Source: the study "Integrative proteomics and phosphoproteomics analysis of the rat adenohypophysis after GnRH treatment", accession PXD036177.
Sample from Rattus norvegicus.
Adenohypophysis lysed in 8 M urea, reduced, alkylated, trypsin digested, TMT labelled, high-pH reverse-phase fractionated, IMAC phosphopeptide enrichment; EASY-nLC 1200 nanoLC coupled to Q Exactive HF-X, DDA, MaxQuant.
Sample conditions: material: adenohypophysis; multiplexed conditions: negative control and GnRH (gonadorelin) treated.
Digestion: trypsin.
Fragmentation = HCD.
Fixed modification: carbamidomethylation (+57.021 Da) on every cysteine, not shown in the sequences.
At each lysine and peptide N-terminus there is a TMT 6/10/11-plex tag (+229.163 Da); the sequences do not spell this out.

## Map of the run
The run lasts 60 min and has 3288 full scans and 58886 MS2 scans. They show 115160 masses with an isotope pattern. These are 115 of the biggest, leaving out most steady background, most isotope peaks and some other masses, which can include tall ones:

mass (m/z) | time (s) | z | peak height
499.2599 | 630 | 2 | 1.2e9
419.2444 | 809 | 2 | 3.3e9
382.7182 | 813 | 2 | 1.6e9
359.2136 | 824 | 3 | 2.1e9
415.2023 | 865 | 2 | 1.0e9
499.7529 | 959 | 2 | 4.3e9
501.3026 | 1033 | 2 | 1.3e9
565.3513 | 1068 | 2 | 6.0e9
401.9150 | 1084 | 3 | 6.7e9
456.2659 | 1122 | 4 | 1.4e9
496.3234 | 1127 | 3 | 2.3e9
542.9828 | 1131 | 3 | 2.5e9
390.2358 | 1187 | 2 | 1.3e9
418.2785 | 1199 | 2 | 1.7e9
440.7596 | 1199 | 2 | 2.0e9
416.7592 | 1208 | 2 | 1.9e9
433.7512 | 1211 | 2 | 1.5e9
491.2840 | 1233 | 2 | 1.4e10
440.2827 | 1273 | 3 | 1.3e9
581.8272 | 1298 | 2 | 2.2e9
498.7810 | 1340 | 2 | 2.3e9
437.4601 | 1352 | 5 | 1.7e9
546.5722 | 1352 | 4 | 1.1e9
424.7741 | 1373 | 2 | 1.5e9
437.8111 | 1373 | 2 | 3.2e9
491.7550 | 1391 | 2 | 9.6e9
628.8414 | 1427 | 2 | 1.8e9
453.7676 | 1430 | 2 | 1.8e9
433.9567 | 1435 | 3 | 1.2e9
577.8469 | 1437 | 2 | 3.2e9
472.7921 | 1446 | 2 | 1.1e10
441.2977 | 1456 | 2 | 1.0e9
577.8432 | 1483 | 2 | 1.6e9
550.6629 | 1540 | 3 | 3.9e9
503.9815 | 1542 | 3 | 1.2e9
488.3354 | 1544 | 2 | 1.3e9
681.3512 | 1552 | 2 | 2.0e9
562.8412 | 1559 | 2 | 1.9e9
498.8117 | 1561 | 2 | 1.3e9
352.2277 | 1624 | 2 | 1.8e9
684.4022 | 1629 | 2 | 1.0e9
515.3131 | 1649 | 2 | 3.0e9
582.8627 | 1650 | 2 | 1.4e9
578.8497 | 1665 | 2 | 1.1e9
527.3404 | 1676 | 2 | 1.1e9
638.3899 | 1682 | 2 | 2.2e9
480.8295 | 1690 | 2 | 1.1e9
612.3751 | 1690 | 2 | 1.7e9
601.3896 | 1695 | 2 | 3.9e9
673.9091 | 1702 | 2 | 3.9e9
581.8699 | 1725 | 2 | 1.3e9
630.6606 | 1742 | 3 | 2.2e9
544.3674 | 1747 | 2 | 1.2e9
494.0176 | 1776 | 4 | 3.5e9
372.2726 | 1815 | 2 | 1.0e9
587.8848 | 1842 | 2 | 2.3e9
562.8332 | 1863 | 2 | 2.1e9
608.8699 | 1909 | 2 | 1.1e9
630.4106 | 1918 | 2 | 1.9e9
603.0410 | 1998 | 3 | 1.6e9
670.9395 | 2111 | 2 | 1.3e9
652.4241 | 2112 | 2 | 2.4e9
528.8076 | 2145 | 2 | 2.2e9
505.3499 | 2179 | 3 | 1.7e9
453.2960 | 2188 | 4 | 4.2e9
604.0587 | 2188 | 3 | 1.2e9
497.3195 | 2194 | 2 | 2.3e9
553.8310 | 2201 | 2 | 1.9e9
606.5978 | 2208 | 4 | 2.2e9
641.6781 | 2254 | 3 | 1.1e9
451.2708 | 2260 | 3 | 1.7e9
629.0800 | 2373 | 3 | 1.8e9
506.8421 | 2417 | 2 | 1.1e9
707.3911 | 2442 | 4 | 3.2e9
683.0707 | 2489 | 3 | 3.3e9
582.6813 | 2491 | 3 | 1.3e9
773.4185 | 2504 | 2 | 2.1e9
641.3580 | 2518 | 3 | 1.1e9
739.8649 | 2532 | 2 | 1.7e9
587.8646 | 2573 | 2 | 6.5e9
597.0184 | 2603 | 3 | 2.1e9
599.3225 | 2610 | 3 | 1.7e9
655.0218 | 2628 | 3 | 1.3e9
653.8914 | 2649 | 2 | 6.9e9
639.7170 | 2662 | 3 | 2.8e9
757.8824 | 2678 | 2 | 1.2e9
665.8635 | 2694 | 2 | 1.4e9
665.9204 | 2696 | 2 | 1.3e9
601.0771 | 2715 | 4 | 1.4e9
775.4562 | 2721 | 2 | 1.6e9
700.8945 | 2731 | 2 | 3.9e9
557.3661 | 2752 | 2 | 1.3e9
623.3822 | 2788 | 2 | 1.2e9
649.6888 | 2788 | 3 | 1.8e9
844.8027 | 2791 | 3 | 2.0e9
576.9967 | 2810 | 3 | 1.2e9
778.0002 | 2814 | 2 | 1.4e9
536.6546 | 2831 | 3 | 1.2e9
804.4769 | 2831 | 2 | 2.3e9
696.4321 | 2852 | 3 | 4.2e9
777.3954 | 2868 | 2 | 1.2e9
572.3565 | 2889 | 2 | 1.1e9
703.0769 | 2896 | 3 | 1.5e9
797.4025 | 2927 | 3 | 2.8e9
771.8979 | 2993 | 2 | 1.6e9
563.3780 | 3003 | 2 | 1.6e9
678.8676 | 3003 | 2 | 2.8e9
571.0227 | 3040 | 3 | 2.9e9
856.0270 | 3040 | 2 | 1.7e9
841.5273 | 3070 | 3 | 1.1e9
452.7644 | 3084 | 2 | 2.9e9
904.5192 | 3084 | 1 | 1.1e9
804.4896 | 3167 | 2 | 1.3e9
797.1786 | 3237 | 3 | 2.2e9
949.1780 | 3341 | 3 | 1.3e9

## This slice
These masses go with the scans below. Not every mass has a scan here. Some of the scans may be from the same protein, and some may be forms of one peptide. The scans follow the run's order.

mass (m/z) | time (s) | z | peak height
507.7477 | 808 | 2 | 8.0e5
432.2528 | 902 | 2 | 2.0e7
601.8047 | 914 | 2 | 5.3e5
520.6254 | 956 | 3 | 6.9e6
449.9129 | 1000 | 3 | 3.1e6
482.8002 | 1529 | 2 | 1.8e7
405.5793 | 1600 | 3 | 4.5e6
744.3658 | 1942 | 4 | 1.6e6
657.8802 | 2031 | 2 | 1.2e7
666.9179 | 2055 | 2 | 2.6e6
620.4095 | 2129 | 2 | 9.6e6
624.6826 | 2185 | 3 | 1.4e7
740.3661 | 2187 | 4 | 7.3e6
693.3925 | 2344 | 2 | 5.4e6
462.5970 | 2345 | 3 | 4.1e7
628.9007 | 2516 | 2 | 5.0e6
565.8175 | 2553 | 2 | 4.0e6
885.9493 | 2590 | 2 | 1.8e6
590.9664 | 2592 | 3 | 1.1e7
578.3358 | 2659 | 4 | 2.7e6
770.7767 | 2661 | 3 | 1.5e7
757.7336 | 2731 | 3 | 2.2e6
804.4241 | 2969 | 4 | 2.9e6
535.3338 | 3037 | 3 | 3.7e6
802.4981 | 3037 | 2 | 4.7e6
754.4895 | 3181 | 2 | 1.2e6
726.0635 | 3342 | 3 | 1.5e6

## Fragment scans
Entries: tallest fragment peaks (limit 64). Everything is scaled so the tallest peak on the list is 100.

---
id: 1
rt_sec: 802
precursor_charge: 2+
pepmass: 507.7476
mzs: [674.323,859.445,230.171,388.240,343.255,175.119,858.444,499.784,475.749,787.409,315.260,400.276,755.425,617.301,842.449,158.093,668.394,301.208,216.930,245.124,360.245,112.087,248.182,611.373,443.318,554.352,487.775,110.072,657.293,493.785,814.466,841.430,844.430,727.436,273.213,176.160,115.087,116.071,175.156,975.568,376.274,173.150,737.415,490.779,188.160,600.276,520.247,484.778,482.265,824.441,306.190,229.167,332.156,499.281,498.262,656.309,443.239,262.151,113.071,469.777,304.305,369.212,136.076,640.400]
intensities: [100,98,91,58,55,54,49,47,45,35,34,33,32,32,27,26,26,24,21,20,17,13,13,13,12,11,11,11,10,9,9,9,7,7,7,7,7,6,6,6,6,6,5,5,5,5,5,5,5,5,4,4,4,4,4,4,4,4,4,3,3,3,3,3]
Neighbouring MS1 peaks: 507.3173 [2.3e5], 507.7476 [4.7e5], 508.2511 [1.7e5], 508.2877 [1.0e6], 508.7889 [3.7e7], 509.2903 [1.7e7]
Peptide call: unidentified

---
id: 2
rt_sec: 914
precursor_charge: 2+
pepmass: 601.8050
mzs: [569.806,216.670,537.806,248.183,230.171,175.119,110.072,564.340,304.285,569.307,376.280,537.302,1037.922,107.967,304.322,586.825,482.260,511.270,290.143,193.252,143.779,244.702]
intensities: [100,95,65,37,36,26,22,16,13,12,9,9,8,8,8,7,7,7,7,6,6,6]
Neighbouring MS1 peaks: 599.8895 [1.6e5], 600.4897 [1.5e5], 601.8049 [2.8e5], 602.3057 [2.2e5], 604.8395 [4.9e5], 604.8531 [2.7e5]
Peptide call: no peptide assigned

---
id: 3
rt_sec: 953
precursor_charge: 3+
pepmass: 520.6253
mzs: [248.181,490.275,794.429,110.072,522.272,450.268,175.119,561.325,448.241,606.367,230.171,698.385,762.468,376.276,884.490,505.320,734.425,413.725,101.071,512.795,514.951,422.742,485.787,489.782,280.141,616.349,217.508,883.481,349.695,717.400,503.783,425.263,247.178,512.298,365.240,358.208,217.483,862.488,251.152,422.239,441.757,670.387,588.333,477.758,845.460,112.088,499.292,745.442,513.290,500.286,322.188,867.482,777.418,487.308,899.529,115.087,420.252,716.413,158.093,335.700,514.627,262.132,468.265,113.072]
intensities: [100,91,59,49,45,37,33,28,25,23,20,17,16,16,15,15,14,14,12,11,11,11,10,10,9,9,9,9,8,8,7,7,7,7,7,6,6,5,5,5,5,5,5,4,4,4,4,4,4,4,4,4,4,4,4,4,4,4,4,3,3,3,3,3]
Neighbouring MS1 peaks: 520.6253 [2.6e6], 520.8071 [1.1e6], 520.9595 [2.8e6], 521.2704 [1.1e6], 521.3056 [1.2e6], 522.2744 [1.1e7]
Peptide call: W[Dioxidation]LHQQTEK (90%)
Source protein: UDP-glucose:glycoprotein glucosyltransferase 1 (Uggt1, Q9JLA3)
Peak identities: y1 = 376.276, y2 = 505.320, y3 = 606.367, y4 = 734.425, y5 = 862.488, b1 = 448.241, b2 = 561.325, b3 = 698.385, b3^2 = 349.695, b4^2 = 413.725, b5^2 = 477.758, y2-18 = 487.308, y4-18 = 716.413, y4-17 = 717.400, y5-17 = 845.460, y5-18^2 = 422.742, a3 = 670.387, prec-18^3 = 514.627, prec-17^3 = 514.951, immonium Q = 101.071, immonium H = 110.072, tag ion = 230.171

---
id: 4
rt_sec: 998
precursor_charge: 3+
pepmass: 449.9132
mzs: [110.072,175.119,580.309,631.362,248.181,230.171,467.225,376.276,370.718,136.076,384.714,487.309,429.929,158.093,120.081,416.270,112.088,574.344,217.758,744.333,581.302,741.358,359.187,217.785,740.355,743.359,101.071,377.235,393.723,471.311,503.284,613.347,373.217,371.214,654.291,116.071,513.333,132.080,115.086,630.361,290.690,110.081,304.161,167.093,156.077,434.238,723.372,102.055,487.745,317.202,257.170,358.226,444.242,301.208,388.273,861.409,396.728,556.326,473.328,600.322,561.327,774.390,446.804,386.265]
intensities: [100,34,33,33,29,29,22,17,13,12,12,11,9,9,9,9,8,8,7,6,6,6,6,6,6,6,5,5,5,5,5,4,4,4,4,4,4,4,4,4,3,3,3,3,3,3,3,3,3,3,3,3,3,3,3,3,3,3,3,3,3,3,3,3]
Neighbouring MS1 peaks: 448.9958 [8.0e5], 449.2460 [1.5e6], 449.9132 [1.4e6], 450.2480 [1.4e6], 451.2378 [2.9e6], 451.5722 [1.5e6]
Peptide call: SVASGHLYER (99%)
Source protein: UDP-glucose:glycoprotein glucosyltransferase 1 (Uggt1, Q9JLA3)
Peak identities: y1 = 175.119, y2 = 304.161, y3 = 467.225, y4 = 580.309, y5^2 = 359.187, y6 = 774.390, b1 = 317.202, b2 = 416.270, b3 = 487.309, b4 = 574.344, b5 = 631.362, b6^2 = 384.714, y1-17 = 158.093, b4-18 = 556.326, b5-18 = 613.347, a2 = 388.273, prec-17^3 = 444.242, immonium E = 102.055, immonium H = 110.072, immonium R-17 = 112.088, immonium Y = 136.076, tag ion = 230.171

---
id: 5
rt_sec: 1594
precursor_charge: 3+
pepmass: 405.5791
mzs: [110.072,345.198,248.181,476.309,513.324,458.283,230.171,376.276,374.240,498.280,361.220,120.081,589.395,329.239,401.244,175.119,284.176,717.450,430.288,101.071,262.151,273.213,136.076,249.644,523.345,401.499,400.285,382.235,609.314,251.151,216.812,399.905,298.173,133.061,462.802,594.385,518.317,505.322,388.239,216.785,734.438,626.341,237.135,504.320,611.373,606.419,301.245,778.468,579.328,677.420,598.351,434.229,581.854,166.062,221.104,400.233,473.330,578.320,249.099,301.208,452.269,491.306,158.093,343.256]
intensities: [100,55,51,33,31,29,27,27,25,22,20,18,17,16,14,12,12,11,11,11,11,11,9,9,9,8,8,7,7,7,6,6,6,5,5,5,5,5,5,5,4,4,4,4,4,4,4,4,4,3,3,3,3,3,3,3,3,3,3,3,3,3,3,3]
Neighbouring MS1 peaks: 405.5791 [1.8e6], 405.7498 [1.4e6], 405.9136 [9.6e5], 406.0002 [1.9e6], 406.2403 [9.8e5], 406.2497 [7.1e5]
Peptide call: VFLQHVSR (99%)
Source protein: Endoplasmic reticulum metallopeptidase 1 (Ermp1, Q6UPR8)
Peak identities: y1 = 175.119, y2 = 262.151, y3 = 361.220, y4 = 498.280, y4^2 = 249.644, y5 = 626.341, b1 = 329.239, b2 = 476.309, b3 = 589.395, b4 = 717.450, y1-17 = 158.093, y5-17 = 609.314, a1 = 301.245, prec-17^3 = 399.905, immonium Q = 101.071, immonium H = 110.072, immonium F = 120.081, tag ion = 230.171

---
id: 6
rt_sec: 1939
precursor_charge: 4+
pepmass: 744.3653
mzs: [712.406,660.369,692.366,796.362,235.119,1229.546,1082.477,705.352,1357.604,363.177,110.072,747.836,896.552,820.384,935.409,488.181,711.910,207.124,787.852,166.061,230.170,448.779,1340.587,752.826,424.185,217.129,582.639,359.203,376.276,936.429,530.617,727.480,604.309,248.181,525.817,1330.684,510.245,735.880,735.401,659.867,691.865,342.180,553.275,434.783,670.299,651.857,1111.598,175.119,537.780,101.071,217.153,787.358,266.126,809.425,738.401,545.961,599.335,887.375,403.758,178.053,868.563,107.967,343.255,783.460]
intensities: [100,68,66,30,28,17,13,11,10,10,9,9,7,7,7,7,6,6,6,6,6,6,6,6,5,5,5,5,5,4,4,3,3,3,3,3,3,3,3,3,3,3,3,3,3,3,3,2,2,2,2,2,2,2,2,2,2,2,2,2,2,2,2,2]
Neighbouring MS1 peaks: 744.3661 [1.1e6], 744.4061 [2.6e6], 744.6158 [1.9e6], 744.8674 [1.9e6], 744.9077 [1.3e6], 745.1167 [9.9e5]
Peptide call: RVPVSQPGM[Oxidation]ADPHQFFDDTSSAPSR (99%)
Source protein: Protein YIF1B (Yif1b, Q6PEC3)
Peak identities: y1 = 175.119, y3 = 359.203, y6 = 604.309, y7 = 705.352, y8 = 820.384, y9 = 935.409, y10 = 1082.477, y11 = 1229.546, y12 = 1357.604, y13^2 = 747.836, y14^2 = 796.362, b6 = 896.552, b6^2 = 448.779, b8^2 = 525.817, b9^2 = 599.335, b11^2 = 692.366, b13^2 = 809.425, b14^3 = 582.639, y3-17 = 342.180, y12-17 = 1340.587, y12-18^2 = 670.299, y14-18^2 = 787.358, y14-17^2 = 787.852, a6 = 868.563, int. PH-28 = 207.124, int. PH = 235.119, int. HQ = 266.126, int. PHQ = 363.177, int. PGM[Oxidation]AD = 488.181, int. PHQF = 510.245, immonium Q = 101.071, immonium H = 110.072, tag ion = 230.170

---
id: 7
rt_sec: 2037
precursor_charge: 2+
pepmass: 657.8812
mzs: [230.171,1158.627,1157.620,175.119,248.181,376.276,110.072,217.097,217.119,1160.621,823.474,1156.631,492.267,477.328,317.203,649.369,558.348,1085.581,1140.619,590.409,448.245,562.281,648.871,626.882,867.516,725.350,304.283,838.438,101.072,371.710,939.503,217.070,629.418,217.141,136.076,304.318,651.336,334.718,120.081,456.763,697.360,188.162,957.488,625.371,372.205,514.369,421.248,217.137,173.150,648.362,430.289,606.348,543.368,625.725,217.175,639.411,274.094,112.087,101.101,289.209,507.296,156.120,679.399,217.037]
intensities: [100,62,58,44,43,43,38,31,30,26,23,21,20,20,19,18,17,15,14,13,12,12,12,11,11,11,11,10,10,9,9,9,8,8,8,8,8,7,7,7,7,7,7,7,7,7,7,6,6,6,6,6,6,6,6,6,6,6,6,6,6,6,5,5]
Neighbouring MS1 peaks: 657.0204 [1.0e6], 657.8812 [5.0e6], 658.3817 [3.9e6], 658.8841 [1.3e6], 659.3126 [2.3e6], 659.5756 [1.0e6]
Peptide call: SMNYLTK (99%)
Source protein: UDP-glucose:glycoprotein glucosyltransferase 1 (Uggt1, Q9JLA3)
Peak identities: y1 = 376.276, y2 = 477.328, y3 = 590.409, y5 = 867.516, b1 = 317.203, b2 = 448.245, b3 = 562.281, b4 = 725.350, b5 = 838.438, a1 = 289.209, a4 = 697.360, prec-18^2 = 648.871, prec-17^2 = 649.369, immonium Y = 136.076, tag ion = 230.171

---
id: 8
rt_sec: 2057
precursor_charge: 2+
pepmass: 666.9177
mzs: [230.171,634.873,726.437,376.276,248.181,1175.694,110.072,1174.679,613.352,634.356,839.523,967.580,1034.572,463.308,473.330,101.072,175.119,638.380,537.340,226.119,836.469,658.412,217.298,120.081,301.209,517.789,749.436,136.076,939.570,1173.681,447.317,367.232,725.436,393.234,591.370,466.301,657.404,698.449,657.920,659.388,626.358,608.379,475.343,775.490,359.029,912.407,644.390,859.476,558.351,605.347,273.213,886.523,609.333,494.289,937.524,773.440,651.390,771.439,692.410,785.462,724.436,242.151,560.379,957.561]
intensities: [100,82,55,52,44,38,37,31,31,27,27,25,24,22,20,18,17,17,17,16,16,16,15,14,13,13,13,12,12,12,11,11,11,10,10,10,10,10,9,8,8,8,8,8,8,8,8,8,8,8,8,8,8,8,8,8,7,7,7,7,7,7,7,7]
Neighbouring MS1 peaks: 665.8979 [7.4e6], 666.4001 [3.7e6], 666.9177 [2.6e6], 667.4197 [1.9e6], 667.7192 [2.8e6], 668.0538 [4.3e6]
Peptide call: AGSLTNLAK (80%)
Source protein: Nucleolar protein 56 (Nop56, F7FCF9), if the peptide is right
Peak identities: y1 = 376.276, y2 = 447.317, y5 = 775.490, b1 = 301.209, b4 = 558.351, b5 = 659.388, b6 = 773.440, b7 = 886.523, b8 = 957.561, a1 = 273.213, prec-18^2 = 657.920, prec-17^2 = 658.412, tag ion = 230.171

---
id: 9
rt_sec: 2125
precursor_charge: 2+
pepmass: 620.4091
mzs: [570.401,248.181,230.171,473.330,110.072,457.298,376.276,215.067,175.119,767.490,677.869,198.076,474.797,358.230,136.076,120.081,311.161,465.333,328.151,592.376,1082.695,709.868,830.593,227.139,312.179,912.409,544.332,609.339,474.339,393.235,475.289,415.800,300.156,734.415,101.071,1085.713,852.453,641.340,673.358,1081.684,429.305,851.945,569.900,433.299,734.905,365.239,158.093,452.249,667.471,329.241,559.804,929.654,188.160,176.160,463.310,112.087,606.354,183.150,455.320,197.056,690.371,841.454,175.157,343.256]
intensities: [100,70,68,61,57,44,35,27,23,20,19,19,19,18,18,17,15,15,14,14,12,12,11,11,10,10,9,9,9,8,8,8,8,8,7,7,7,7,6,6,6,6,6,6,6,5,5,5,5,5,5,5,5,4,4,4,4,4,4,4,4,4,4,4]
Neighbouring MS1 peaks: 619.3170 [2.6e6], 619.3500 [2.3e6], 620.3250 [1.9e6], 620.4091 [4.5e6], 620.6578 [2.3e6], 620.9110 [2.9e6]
Peptide call: unidentified

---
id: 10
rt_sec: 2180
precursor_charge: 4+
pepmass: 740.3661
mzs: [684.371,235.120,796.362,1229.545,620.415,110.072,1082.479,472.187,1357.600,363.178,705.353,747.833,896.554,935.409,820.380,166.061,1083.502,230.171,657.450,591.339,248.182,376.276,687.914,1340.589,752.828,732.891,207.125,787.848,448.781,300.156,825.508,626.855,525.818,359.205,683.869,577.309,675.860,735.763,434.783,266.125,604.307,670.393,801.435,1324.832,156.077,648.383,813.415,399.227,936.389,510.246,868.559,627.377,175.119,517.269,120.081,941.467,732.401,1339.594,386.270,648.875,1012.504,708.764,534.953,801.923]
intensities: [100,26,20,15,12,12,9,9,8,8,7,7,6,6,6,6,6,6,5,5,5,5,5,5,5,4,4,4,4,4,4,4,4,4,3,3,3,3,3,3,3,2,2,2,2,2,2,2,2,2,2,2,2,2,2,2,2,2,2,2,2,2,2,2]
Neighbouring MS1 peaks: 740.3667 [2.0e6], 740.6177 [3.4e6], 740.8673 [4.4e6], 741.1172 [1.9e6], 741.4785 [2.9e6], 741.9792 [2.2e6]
Compared with scan 6, the neutral mass is about 16.00 Da lighter. The peaks in common include that scan's y7, y8, y9, y10, y11, y12, y13^2 and y14^2. Shifted by that mass, divided by the ion's charge: that scan's b9^2 to 591.339, b11^2 to 684.371, b13^2 to 801.435, b14^3 to 577.309.
Peptide call: RVPVSQPGMADPHQFFDDTSSAPSR (99%)
Source protein: Protein YIF1B (Yif1b, Q6PEC3)
Peak identities: y1 = 175.119, y3 = 359.205, y5 = 517.269, y6 = 604.307, y7 = 705.353, y8 = 820.380, y9 = 935.409, y10 = 1082.479, y11 = 1229.545, y12 = 1357.600, y13^2 = 747.833, y14^2 = 796.362, b1 = 386.270, b6 = 896.554, b6^2 = 448.781, b8^2 = 525.818, b9^2 = 591.339, b10^2 = 626.855, b11^2 = 684.371, b12^2 = 732.891, b13^2 = 801.435, b14^3 = 577.309, y12-18 = 1339.594, y12-17 = 1340.589, y14-17^2 = 787.848, b11-17^2 = 675.860, a6 = 868.559, int. PH-28 = 207.125, int. PH = 235.120, int. HQ = 266.125, int. PHQ = 363.178, int. PGMAD = 472.187, int. PHQF = 510.246, immonium H = 110.072, immonium F = 120.081, tag ion = 230.171

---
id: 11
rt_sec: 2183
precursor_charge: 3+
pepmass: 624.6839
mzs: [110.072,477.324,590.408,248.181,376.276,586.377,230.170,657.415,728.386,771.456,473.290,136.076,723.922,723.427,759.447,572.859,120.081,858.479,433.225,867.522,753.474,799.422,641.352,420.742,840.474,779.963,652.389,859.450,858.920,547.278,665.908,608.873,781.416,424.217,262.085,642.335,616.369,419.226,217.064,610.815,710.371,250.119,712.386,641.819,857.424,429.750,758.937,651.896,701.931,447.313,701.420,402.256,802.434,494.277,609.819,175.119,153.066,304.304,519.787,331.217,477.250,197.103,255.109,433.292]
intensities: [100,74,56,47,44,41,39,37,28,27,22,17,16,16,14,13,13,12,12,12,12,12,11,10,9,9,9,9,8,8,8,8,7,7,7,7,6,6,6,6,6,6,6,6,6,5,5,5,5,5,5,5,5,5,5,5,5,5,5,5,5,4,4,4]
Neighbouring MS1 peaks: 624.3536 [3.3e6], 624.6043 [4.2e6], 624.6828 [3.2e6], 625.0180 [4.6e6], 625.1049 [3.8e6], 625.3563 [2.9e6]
Compared with scan 7, this peptide measures about 557.28 Da heavier. Recurring here: scan 7's y1, y2, y3 and y5.
Peptide call: TAAIANSM[Oxidation]NYLTK (99%)
Source protein: UDP-glucose:glycoprotein glucosyltransferase 1 (Uggt1, Q9JLA3)
Peak identities: y1 = 376.276, y2 = 477.324, y3 = 590.408, y4 = 753.474, y5 = 867.522, b1 = 331.217, b2 = 402.256, b3 = 473.290, b4 = 586.377, b5 = 657.415, b6 = 771.456, b7 = 858.479, b7-18 = 840.474, int. M[Oxidation]N = 262.085, immonium Y = 136.076, tag ion = 230.170

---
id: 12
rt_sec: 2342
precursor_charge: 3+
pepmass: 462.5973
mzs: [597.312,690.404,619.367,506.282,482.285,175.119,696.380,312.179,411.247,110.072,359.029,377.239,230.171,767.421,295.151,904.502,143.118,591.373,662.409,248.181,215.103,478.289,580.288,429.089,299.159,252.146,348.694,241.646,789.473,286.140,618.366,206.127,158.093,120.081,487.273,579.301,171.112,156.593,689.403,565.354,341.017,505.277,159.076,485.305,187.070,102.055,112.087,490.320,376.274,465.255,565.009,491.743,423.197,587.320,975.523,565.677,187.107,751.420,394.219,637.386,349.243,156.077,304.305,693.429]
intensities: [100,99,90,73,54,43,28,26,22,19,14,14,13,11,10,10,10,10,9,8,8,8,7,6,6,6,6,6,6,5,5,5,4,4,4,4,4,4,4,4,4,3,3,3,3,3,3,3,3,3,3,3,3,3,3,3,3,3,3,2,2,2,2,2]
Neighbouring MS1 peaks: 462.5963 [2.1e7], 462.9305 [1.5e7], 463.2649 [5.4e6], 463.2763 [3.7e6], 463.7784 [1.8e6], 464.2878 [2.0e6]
Peptide call: FELAVDAVHR (99%)
Source protein: Ataxin 2-like (Atxn2l, A0A0G2JYE0)
Peak identities: y1 = 175.119, y2 = 312.179, y2^2 = 156.593, y3 = 411.247, y3^2 = 206.127, y4 = 482.285, y4^2 = 241.646, y5 = 597.312, y5^2 = 299.159, y6 = 696.380, y6^2 = 348.694, y7 = 767.421, y9^2 = 505.277, b1 = 377.239, b2 = 506.282, b3 = 619.367, b4 = 690.404, b5 = 789.473, b6 = 904.502, y1-17 = 158.093, y2-17 = 295.151, y3-17 = 394.219, y4-17 = 465.255, y5-18 = 579.301, y5-17 = 580.288, a1 = 349.243, a2 = 478.289, a3 = 591.373, a4 = 662.409, int. AV-28 = 143.118, int. DA-28 = 159.076, int. AV = 171.112, int. DA = 187.070, int. VD-28 = 187.107, int. VD = 215.103, int. AVD = 286.140, int. DAVH = 423.197, immonium E = 102.055, immonium H = 110.072, immonium R-17 = 112.087, immonium F = 120.081, tag ion = 230.171

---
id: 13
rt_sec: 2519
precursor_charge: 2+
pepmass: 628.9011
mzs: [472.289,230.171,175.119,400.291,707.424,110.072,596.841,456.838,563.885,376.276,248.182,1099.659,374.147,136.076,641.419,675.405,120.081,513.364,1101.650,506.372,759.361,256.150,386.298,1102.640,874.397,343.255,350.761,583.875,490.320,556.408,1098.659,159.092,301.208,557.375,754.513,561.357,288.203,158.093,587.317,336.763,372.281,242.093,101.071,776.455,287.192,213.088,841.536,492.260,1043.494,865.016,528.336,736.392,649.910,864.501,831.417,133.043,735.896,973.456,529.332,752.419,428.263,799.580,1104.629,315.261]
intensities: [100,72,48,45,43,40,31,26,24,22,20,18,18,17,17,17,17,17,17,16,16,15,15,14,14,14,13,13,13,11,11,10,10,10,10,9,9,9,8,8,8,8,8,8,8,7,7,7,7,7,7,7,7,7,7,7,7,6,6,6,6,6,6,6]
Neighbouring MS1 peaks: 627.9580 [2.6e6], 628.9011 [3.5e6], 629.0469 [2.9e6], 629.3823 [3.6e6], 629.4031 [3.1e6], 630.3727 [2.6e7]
Peptide call: ALVQLSLQR (90%)
Source protein: Endoplasmic reticulum metallopeptidase 1 (Ermp1, Q6UPR8)
Peak identities: y1 = 175.119, b1 = 301.208, b3 = 513.364, b4 = 641.419, b5 = 754.513, b6 = 841.536, y1-17 = 158.093, a2 = 386.298, immonium Q = 101.071, tag ion = 230.171

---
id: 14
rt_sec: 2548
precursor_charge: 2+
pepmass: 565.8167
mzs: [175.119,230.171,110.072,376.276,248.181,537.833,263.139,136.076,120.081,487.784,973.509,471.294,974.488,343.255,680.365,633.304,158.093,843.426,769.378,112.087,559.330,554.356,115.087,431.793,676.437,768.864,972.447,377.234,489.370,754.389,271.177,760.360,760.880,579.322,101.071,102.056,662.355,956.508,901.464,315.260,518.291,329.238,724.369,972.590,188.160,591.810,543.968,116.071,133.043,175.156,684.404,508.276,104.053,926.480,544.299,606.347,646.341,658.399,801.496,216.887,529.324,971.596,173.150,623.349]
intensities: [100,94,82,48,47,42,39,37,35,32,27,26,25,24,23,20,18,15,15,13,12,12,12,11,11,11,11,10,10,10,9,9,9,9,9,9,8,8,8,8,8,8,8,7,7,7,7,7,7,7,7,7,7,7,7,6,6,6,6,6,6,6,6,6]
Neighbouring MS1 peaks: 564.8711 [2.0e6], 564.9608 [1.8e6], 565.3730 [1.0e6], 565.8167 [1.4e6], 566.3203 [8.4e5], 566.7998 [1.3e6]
Peptide call: FMATYLR (99%)
Source protein: Protein kinase C epsilon type (Prkce, P09216) (or a close relative)
Peak identities: y1 = 175.119, y5 = 623.349, y6 = 754.389, b1 = 377.234, b2 = 508.276, b3 = 579.322, b4 = 680.365, b5 = 843.426, b6 = 956.508, y1-17 = 158.093, y2-17 = 271.177, b4-18 = 662.355, immonium M = 104.053, immonium R-17 = 112.087, immonium F = 120.081, immonium Y = 136.076, tag ion = 230.171

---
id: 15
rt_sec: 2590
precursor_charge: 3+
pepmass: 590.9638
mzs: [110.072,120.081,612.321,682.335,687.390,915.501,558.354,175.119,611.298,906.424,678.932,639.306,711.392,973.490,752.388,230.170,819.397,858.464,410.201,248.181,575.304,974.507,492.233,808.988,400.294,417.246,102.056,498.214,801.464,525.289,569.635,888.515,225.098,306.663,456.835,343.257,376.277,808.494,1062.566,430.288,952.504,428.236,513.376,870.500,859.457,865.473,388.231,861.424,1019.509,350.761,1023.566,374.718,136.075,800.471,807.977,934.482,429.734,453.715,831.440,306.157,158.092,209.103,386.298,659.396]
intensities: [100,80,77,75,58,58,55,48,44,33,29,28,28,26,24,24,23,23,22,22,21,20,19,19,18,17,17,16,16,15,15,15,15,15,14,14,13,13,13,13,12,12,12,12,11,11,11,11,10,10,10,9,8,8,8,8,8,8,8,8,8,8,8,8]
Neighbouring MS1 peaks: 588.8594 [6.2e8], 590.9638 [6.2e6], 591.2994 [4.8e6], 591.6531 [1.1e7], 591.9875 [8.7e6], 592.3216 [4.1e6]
Peptide call: M[Oxidation]DFILSHALYCR (90%)
Source protein: UDP-glucose:glycoprotein glucosyltransferase 1 (Uggt1, Q9JLA3)
Peak identities: y1 = 175.119, y3 = 498.214, y4 = 611.298, y4^2 = 306.157, y5 = 682.335, y6 = 819.397, y6^2 = 410.201, y7 = 906.424, y7^2 = 453.715, y8 = 1019.509, b2 = 492.233, b3 = 639.306, b4 = 752.388, b5 = 865.473, b6 = 952.504, y1-17 = 158.092, b2-64 = 428.236, b3-64 = 575.304, b6-18 = 934.482, prec-64^3 = 569.635, int. HA = 209.103, int. SH = 225.098, immonium H = 110.072, immonium F = 120.081, immonium Y = 136.075, tag ion = 230.170

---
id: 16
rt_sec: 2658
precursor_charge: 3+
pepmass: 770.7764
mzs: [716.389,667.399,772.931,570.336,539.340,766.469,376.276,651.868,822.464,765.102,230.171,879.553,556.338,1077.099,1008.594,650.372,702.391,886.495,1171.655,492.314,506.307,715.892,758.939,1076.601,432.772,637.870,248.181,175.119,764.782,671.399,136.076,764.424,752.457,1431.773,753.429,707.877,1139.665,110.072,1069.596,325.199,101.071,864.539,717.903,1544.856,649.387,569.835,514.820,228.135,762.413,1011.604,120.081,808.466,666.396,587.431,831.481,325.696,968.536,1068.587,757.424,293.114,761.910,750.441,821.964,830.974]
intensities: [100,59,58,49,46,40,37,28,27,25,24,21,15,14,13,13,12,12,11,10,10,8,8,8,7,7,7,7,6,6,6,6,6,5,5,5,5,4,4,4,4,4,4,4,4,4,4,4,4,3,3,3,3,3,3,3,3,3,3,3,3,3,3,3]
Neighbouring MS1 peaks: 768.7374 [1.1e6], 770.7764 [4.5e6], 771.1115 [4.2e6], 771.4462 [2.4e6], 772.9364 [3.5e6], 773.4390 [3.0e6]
Peptide call: KYNFQYELVQYK (99%)
Source protein: UDP-glucose:glycoprotein glucosyltransferase 1 (Uggt1, Q9JLA3)
Peak identities: y1 = 376.276, y2 = 539.340, y3 = 667.399, y4 = 766.469, y5 = 879.553, y6 = 1008.594, y7 = 1171.655, b1 = 587.431, b3 = 864.539, b3^2 = 432.772, b4 = 1011.604, b4^2 = 506.307, b5 = 1139.665, b5^2 = 570.336, b6^2 = 651.868, b7 = 1431.773, b7^2 = 716.389, b8 = 1544.856, b8^2 = 772.931, b9^2 = 822.464, b10^2 = 886.495, y3-18 = 649.387, b7-17^2 = 707.877, b8-17^2 = 764.424, prec-17^3 = 765.102, int. VQ = 228.135, int. YE = 293.114, immonium Q = 101.071, immonium F = 120.081, immonium Y = 136.076, tag ion = 230.171

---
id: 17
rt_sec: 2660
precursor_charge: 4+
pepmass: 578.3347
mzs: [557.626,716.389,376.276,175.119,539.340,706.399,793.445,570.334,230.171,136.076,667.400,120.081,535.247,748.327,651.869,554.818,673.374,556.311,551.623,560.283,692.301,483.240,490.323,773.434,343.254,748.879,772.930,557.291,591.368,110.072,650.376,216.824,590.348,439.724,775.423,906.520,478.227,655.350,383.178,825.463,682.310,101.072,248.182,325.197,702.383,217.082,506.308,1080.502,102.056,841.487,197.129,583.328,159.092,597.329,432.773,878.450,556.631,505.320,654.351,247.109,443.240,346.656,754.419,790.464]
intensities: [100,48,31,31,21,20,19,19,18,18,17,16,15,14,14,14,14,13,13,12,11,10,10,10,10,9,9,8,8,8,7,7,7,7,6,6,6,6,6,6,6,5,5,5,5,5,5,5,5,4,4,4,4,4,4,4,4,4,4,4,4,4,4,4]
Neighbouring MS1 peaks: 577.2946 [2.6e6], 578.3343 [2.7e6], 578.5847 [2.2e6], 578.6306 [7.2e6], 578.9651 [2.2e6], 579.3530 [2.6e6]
The same neutral mass as scan 16, at another charge and at about the same time. Shared peaks include scan 16's b4^2, b5^2, b6^2, b7^2, b8^2, y1, y2 and y3.
Peptide call: KYNFQYELVQYK (99%)
Source protein: UDP-glucose:glycoprotein glucosyltransferase 1 (Uggt1, Q9JLA3)
Peak identities: y1 = 376.276, y2 = 539.340, y3 = 667.400, b3^2 = 432.773, b4^2 = 506.308, b5^2 = 570.334, b6^2 = 651.869, b7^2 = 716.389, b8^2 = 772.930, y3-17 = 650.376, immonium Q = 101.072, immonium E = 102.056, immonium F = 120.081, immonium Y = 136.076, tag ion = 230.171, b8^2 M+1 = 773.434

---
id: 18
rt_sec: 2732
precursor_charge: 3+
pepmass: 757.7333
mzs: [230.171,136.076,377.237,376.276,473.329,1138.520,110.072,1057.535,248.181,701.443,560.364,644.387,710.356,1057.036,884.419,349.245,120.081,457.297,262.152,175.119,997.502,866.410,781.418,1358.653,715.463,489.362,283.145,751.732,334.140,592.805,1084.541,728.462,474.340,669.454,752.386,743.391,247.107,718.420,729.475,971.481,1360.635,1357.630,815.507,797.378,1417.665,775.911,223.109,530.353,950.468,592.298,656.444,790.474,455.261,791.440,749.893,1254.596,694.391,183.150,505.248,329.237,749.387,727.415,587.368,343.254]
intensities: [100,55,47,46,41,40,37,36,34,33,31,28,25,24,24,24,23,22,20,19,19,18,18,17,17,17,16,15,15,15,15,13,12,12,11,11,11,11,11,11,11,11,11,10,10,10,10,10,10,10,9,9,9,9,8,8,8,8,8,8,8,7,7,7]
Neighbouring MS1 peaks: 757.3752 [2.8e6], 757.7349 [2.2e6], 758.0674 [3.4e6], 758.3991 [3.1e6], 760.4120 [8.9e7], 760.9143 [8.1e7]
Peptide call: TTYDSSLSSYTVPLEK, carrying a sodium ion in place of a proton (+21.982 Da) at an undetermined site (40%)
Source protein: Ataxin 2-like (Atxn2l, A0A0G2JYE0), if the peptide is right
Peak identities: y1 = 376.276, y10^2 = 694.391, y12^2 = 781.418, b4 = 710.356, b5 = 797.378, b6 = 884.419, b7 = 997.502, b8 = 1084.541, b6-18 = 866.410, b11-18 = 1417.665, prec-18^3 = 751.732, immonium Y = 136.076, tag ion = 230.171

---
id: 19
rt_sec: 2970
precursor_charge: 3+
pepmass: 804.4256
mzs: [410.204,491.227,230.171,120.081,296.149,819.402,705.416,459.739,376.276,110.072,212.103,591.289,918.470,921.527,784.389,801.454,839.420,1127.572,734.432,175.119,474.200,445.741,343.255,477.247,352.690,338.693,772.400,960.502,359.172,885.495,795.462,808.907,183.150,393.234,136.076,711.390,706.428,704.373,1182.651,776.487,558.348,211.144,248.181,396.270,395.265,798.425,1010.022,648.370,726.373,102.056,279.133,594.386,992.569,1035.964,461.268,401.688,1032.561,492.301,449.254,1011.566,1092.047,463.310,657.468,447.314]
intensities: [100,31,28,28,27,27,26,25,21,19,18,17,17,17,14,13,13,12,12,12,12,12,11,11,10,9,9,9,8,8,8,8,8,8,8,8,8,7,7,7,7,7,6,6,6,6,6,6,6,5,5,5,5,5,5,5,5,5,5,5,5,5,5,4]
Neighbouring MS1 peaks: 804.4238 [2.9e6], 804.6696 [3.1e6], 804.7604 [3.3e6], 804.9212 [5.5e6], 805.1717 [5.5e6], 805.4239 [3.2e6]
Peptide call: YVLEPEISFTADNSFAK plus a sodium ion in place of a proton (+21.982 Da), site not determined (75%)
Source protein: UDP-glucose:glycoprotein glucosyltransferase 1 (Uggt1, Q9JLA3), if the peptide is right
Peak identities: y1 = 376.276, y2 = 447.314, y3 = 594.386, y5 = 795.462, y11^2 = 726.373, y13^2 = 839.420, y16^2 = 1010.022, b1 = 393.234, b2 = 492.301, b4 = 734.432, prec-18^3 = 798.425, immonium E = 102.056, immonium F = 120.081, immonium Y = 136.076, tag ion = 230.171

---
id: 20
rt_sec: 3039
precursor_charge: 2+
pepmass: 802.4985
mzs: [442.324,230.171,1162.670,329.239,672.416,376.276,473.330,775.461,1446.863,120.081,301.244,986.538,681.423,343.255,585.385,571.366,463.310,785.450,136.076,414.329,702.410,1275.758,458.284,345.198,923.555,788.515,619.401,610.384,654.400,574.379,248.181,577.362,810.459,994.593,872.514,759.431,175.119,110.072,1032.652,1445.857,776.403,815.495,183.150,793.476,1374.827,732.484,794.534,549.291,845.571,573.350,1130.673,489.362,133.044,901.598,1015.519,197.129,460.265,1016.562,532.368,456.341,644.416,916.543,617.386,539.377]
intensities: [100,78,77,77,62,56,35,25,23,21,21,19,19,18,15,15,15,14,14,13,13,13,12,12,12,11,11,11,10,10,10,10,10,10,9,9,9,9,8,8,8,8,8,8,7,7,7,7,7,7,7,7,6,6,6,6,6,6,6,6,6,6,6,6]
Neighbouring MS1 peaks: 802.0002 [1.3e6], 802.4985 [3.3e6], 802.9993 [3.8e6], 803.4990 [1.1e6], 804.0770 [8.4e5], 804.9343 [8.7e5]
Peptide call: VIPAALEAFSK (99%)
Source protein: Haloacid dehalogenase like hydrolase domain containing 5 (Hdhd5, D3ZQB6)
Peak identities: y1 = 376.276, y2 = 463.310, y3 = 610.384, y4 = 681.423, y5 = 810.459, y9 = 1162.670, y10 = 1275.758, b1 = 329.239, b2 = 442.324, b3 = 539.377, b6 = 794.534, a1 = 301.244, a2 = 414.329, immonium F = 120.081, tag ion = 230.171

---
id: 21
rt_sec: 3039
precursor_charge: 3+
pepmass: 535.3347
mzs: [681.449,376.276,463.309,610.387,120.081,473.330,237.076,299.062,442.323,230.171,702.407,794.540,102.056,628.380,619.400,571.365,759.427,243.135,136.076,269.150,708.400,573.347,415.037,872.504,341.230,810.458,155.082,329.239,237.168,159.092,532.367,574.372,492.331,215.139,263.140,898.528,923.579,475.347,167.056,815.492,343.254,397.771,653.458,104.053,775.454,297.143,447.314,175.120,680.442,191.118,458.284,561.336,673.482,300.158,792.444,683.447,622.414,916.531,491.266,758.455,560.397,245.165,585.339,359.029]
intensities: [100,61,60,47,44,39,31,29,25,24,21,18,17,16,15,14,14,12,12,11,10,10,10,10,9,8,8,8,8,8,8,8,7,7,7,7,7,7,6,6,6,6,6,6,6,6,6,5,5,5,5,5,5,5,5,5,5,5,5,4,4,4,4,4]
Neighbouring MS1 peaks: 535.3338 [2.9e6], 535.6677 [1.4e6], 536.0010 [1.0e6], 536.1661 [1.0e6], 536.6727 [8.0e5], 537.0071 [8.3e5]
The same neutral mass as scan 20, at another charge and at about the same time. Recurring here: that scan's b1, b2, b6, y1, y2 and y5.
Peptide call: VIPAALEAFSK (99%)
Source protein: Haloacid dehalogenase like hydrolase domain containing 5 (Hdhd5, D3ZQB6)
Peak identities: y1 = 376.276, y2 = 463.309, y5 = 810.458, b1 = 329.239, b2 = 442.323, b5 = 681.449, b6 = 794.540, b7 = 923.579, y5-18 = 792.444, a5 = 653.458, int. LE-28 = 215.139, int. LE = 243.135, immonium E = 102.056, immonium F = 120.081, tag ion = 230.171

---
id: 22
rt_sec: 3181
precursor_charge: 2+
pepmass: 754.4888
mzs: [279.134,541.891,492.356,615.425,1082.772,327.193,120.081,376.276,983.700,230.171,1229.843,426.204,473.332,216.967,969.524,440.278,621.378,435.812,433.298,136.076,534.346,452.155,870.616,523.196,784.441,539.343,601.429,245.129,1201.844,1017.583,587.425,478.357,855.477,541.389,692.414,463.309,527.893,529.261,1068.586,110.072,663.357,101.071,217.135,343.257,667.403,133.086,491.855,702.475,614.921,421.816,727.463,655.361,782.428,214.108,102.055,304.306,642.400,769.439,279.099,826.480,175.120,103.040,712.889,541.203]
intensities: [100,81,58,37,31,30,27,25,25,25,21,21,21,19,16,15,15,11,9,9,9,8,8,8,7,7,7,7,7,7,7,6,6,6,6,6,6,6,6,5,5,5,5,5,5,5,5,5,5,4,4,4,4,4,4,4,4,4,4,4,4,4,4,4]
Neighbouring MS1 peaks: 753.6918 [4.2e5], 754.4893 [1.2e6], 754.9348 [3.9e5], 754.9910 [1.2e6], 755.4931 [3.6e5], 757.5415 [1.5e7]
Peptide call: KLGLLVFPY (95%)
Source protein: Protein YIF1B (Yif1b, Q6PEC3)
Peak identities: y2 = 279.134, y3 = 426.204, b1 = 587.425, b4 = 870.616, b4^2 = 435.812, b5 = 983.700, b5^2 = 492.356, b6 = 1082.772, b6^2 = 541.891, b7 = 1229.843, b7^2 = 615.425, a7 = 1201.844, int. FP-28 = 217.135, int. FP = 245.129, immonium F = 120.081, immonium Y = 136.076, tag ion = 230.171

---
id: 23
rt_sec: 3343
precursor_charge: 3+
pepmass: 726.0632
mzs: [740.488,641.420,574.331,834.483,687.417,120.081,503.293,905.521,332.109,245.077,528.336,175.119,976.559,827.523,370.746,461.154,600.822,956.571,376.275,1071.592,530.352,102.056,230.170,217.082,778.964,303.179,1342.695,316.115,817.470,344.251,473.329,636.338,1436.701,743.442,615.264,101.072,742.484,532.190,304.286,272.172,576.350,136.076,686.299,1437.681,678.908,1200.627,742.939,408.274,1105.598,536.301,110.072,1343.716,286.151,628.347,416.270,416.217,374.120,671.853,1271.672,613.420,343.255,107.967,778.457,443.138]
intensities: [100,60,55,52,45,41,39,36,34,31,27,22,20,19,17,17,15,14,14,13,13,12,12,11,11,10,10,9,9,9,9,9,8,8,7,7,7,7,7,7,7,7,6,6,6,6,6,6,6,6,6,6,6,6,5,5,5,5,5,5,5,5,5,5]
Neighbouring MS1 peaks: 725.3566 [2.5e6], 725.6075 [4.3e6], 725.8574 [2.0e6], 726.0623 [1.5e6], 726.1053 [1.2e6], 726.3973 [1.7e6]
Peptide call: IANLVSEDEAAFLASLQR (90%)
Source protein: Alanine--tRNA ligase, mitochondrial (Aars2, D3ZX08)
Peak identities: y1 = 175.119, y2 = 303.179, y4 = 503.293, y5 = 574.331, y6 = 687.417, y7 = 834.483, y8 = 905.521, y9 = 976.559, y10 = 1105.598, y13 = 1436.701, b1 = 343.255, b3 = 528.336, b4 = 641.420, b5 = 740.488, b6 = 827.523, b7 = 956.571, b8 = 1071.592, b9 = 1200.627, b10 = 1271.672, b11 = 1342.695, y2-17 = 286.151, int. SE = 217.082, int. ED = 245.077, int. DEA = 316.115, int. SED = 332.109, int. EDE = 374.120, int. SEDE = 461.154, immonium Q = 101.072, immonium E = 102.056, immonium F = 120.081, tag ion = 230.170

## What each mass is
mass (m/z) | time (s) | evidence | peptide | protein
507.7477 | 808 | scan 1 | unknown | -
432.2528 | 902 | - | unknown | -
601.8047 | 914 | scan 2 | unknown | -
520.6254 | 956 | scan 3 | W[Dioxidation]LHQQTEK | Uggt1
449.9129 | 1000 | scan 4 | SVASGHLYER | Uggt1
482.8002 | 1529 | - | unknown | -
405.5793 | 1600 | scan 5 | VFLQHVSR | Ermp1
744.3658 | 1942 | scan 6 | RVPVSQPGM[Oxidation]ADPHQFFDDTSSAPSR | Yif1b
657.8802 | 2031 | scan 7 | SMNYLTK | Uggt1
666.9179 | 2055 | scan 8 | AGSLTNLAK (uncertain) | Nop56, if the peptide is right
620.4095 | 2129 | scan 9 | unknown | -
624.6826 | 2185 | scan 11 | TAAIANSM[Oxidation]NYLTK | Uggt1
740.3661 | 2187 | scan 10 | RVPVSQPGMADPHQFFDDTSSAPSR | Yif1b
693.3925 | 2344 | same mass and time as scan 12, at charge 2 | FELAVDAVHR | Atxn2l
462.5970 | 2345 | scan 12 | FELAVDAVHR | Atxn2l
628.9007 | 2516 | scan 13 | ALVQLSLQR | Ermp1
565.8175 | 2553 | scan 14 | FMATYLR | Prkce (or a close relative)
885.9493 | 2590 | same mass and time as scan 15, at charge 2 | M[Oxidation]DFILSHALYCR | Uggt1
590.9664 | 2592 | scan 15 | M[Oxidation]DFILSHALYCR | Uggt1
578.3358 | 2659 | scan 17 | KYNFQYELVQYK | Uggt1
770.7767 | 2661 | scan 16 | KYNFQYELVQYK | Uggt1
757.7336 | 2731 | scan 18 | TTYDSSLSSYTVPLEK and a sodium ion in place of a proton (+21.982 Da), position not fixed by the fragments (only a guess) | Atxn2l, if the peptide is right
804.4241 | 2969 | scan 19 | YVLEPEISFTADNSFAK with a sodium ion in place of a proton (+21.982 Da) (unlocalised) (uncertain) | Uggt1, if the peptide is right
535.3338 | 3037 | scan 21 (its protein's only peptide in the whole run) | VIPAALEAFSK | Hdhd5 (rests on one peptide)
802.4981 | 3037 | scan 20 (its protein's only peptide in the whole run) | VIPAALEAFSK | Hdhd5 (rests on one peptide)
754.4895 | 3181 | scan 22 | KLGLLVFPY | Yif1b
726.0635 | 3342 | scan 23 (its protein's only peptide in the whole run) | IANLVSEDEAAFLASLQR | Aars2 (rests on one peptide)

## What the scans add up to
- Scans 3, 4, 7, 11, 15, 16 and 17: 6 peptides of UDP-glucose:glycoprotein glucosyltransferase 1 (Uggt1, Q9JLA3). These scans cover residues 732-744, 870-881, 1260-1269, 1309-1320 and 1324-1331 of its 1551 residues. Scan 19 may belong here too.
- Scans 5 and 13: 2 peptides of Endoplasmic reticulum metallopeptidase 1 (Ermp1, Q6UPR8). These scans cover residues 80-88 and 680-687 of its 898 residues.
- Scans 6, 10 and 22: 2 peptides of Protein YIF1B (Yif1b, Q6PEC3). These scans cover residues 23-47 and 120-128 of its 259 residues.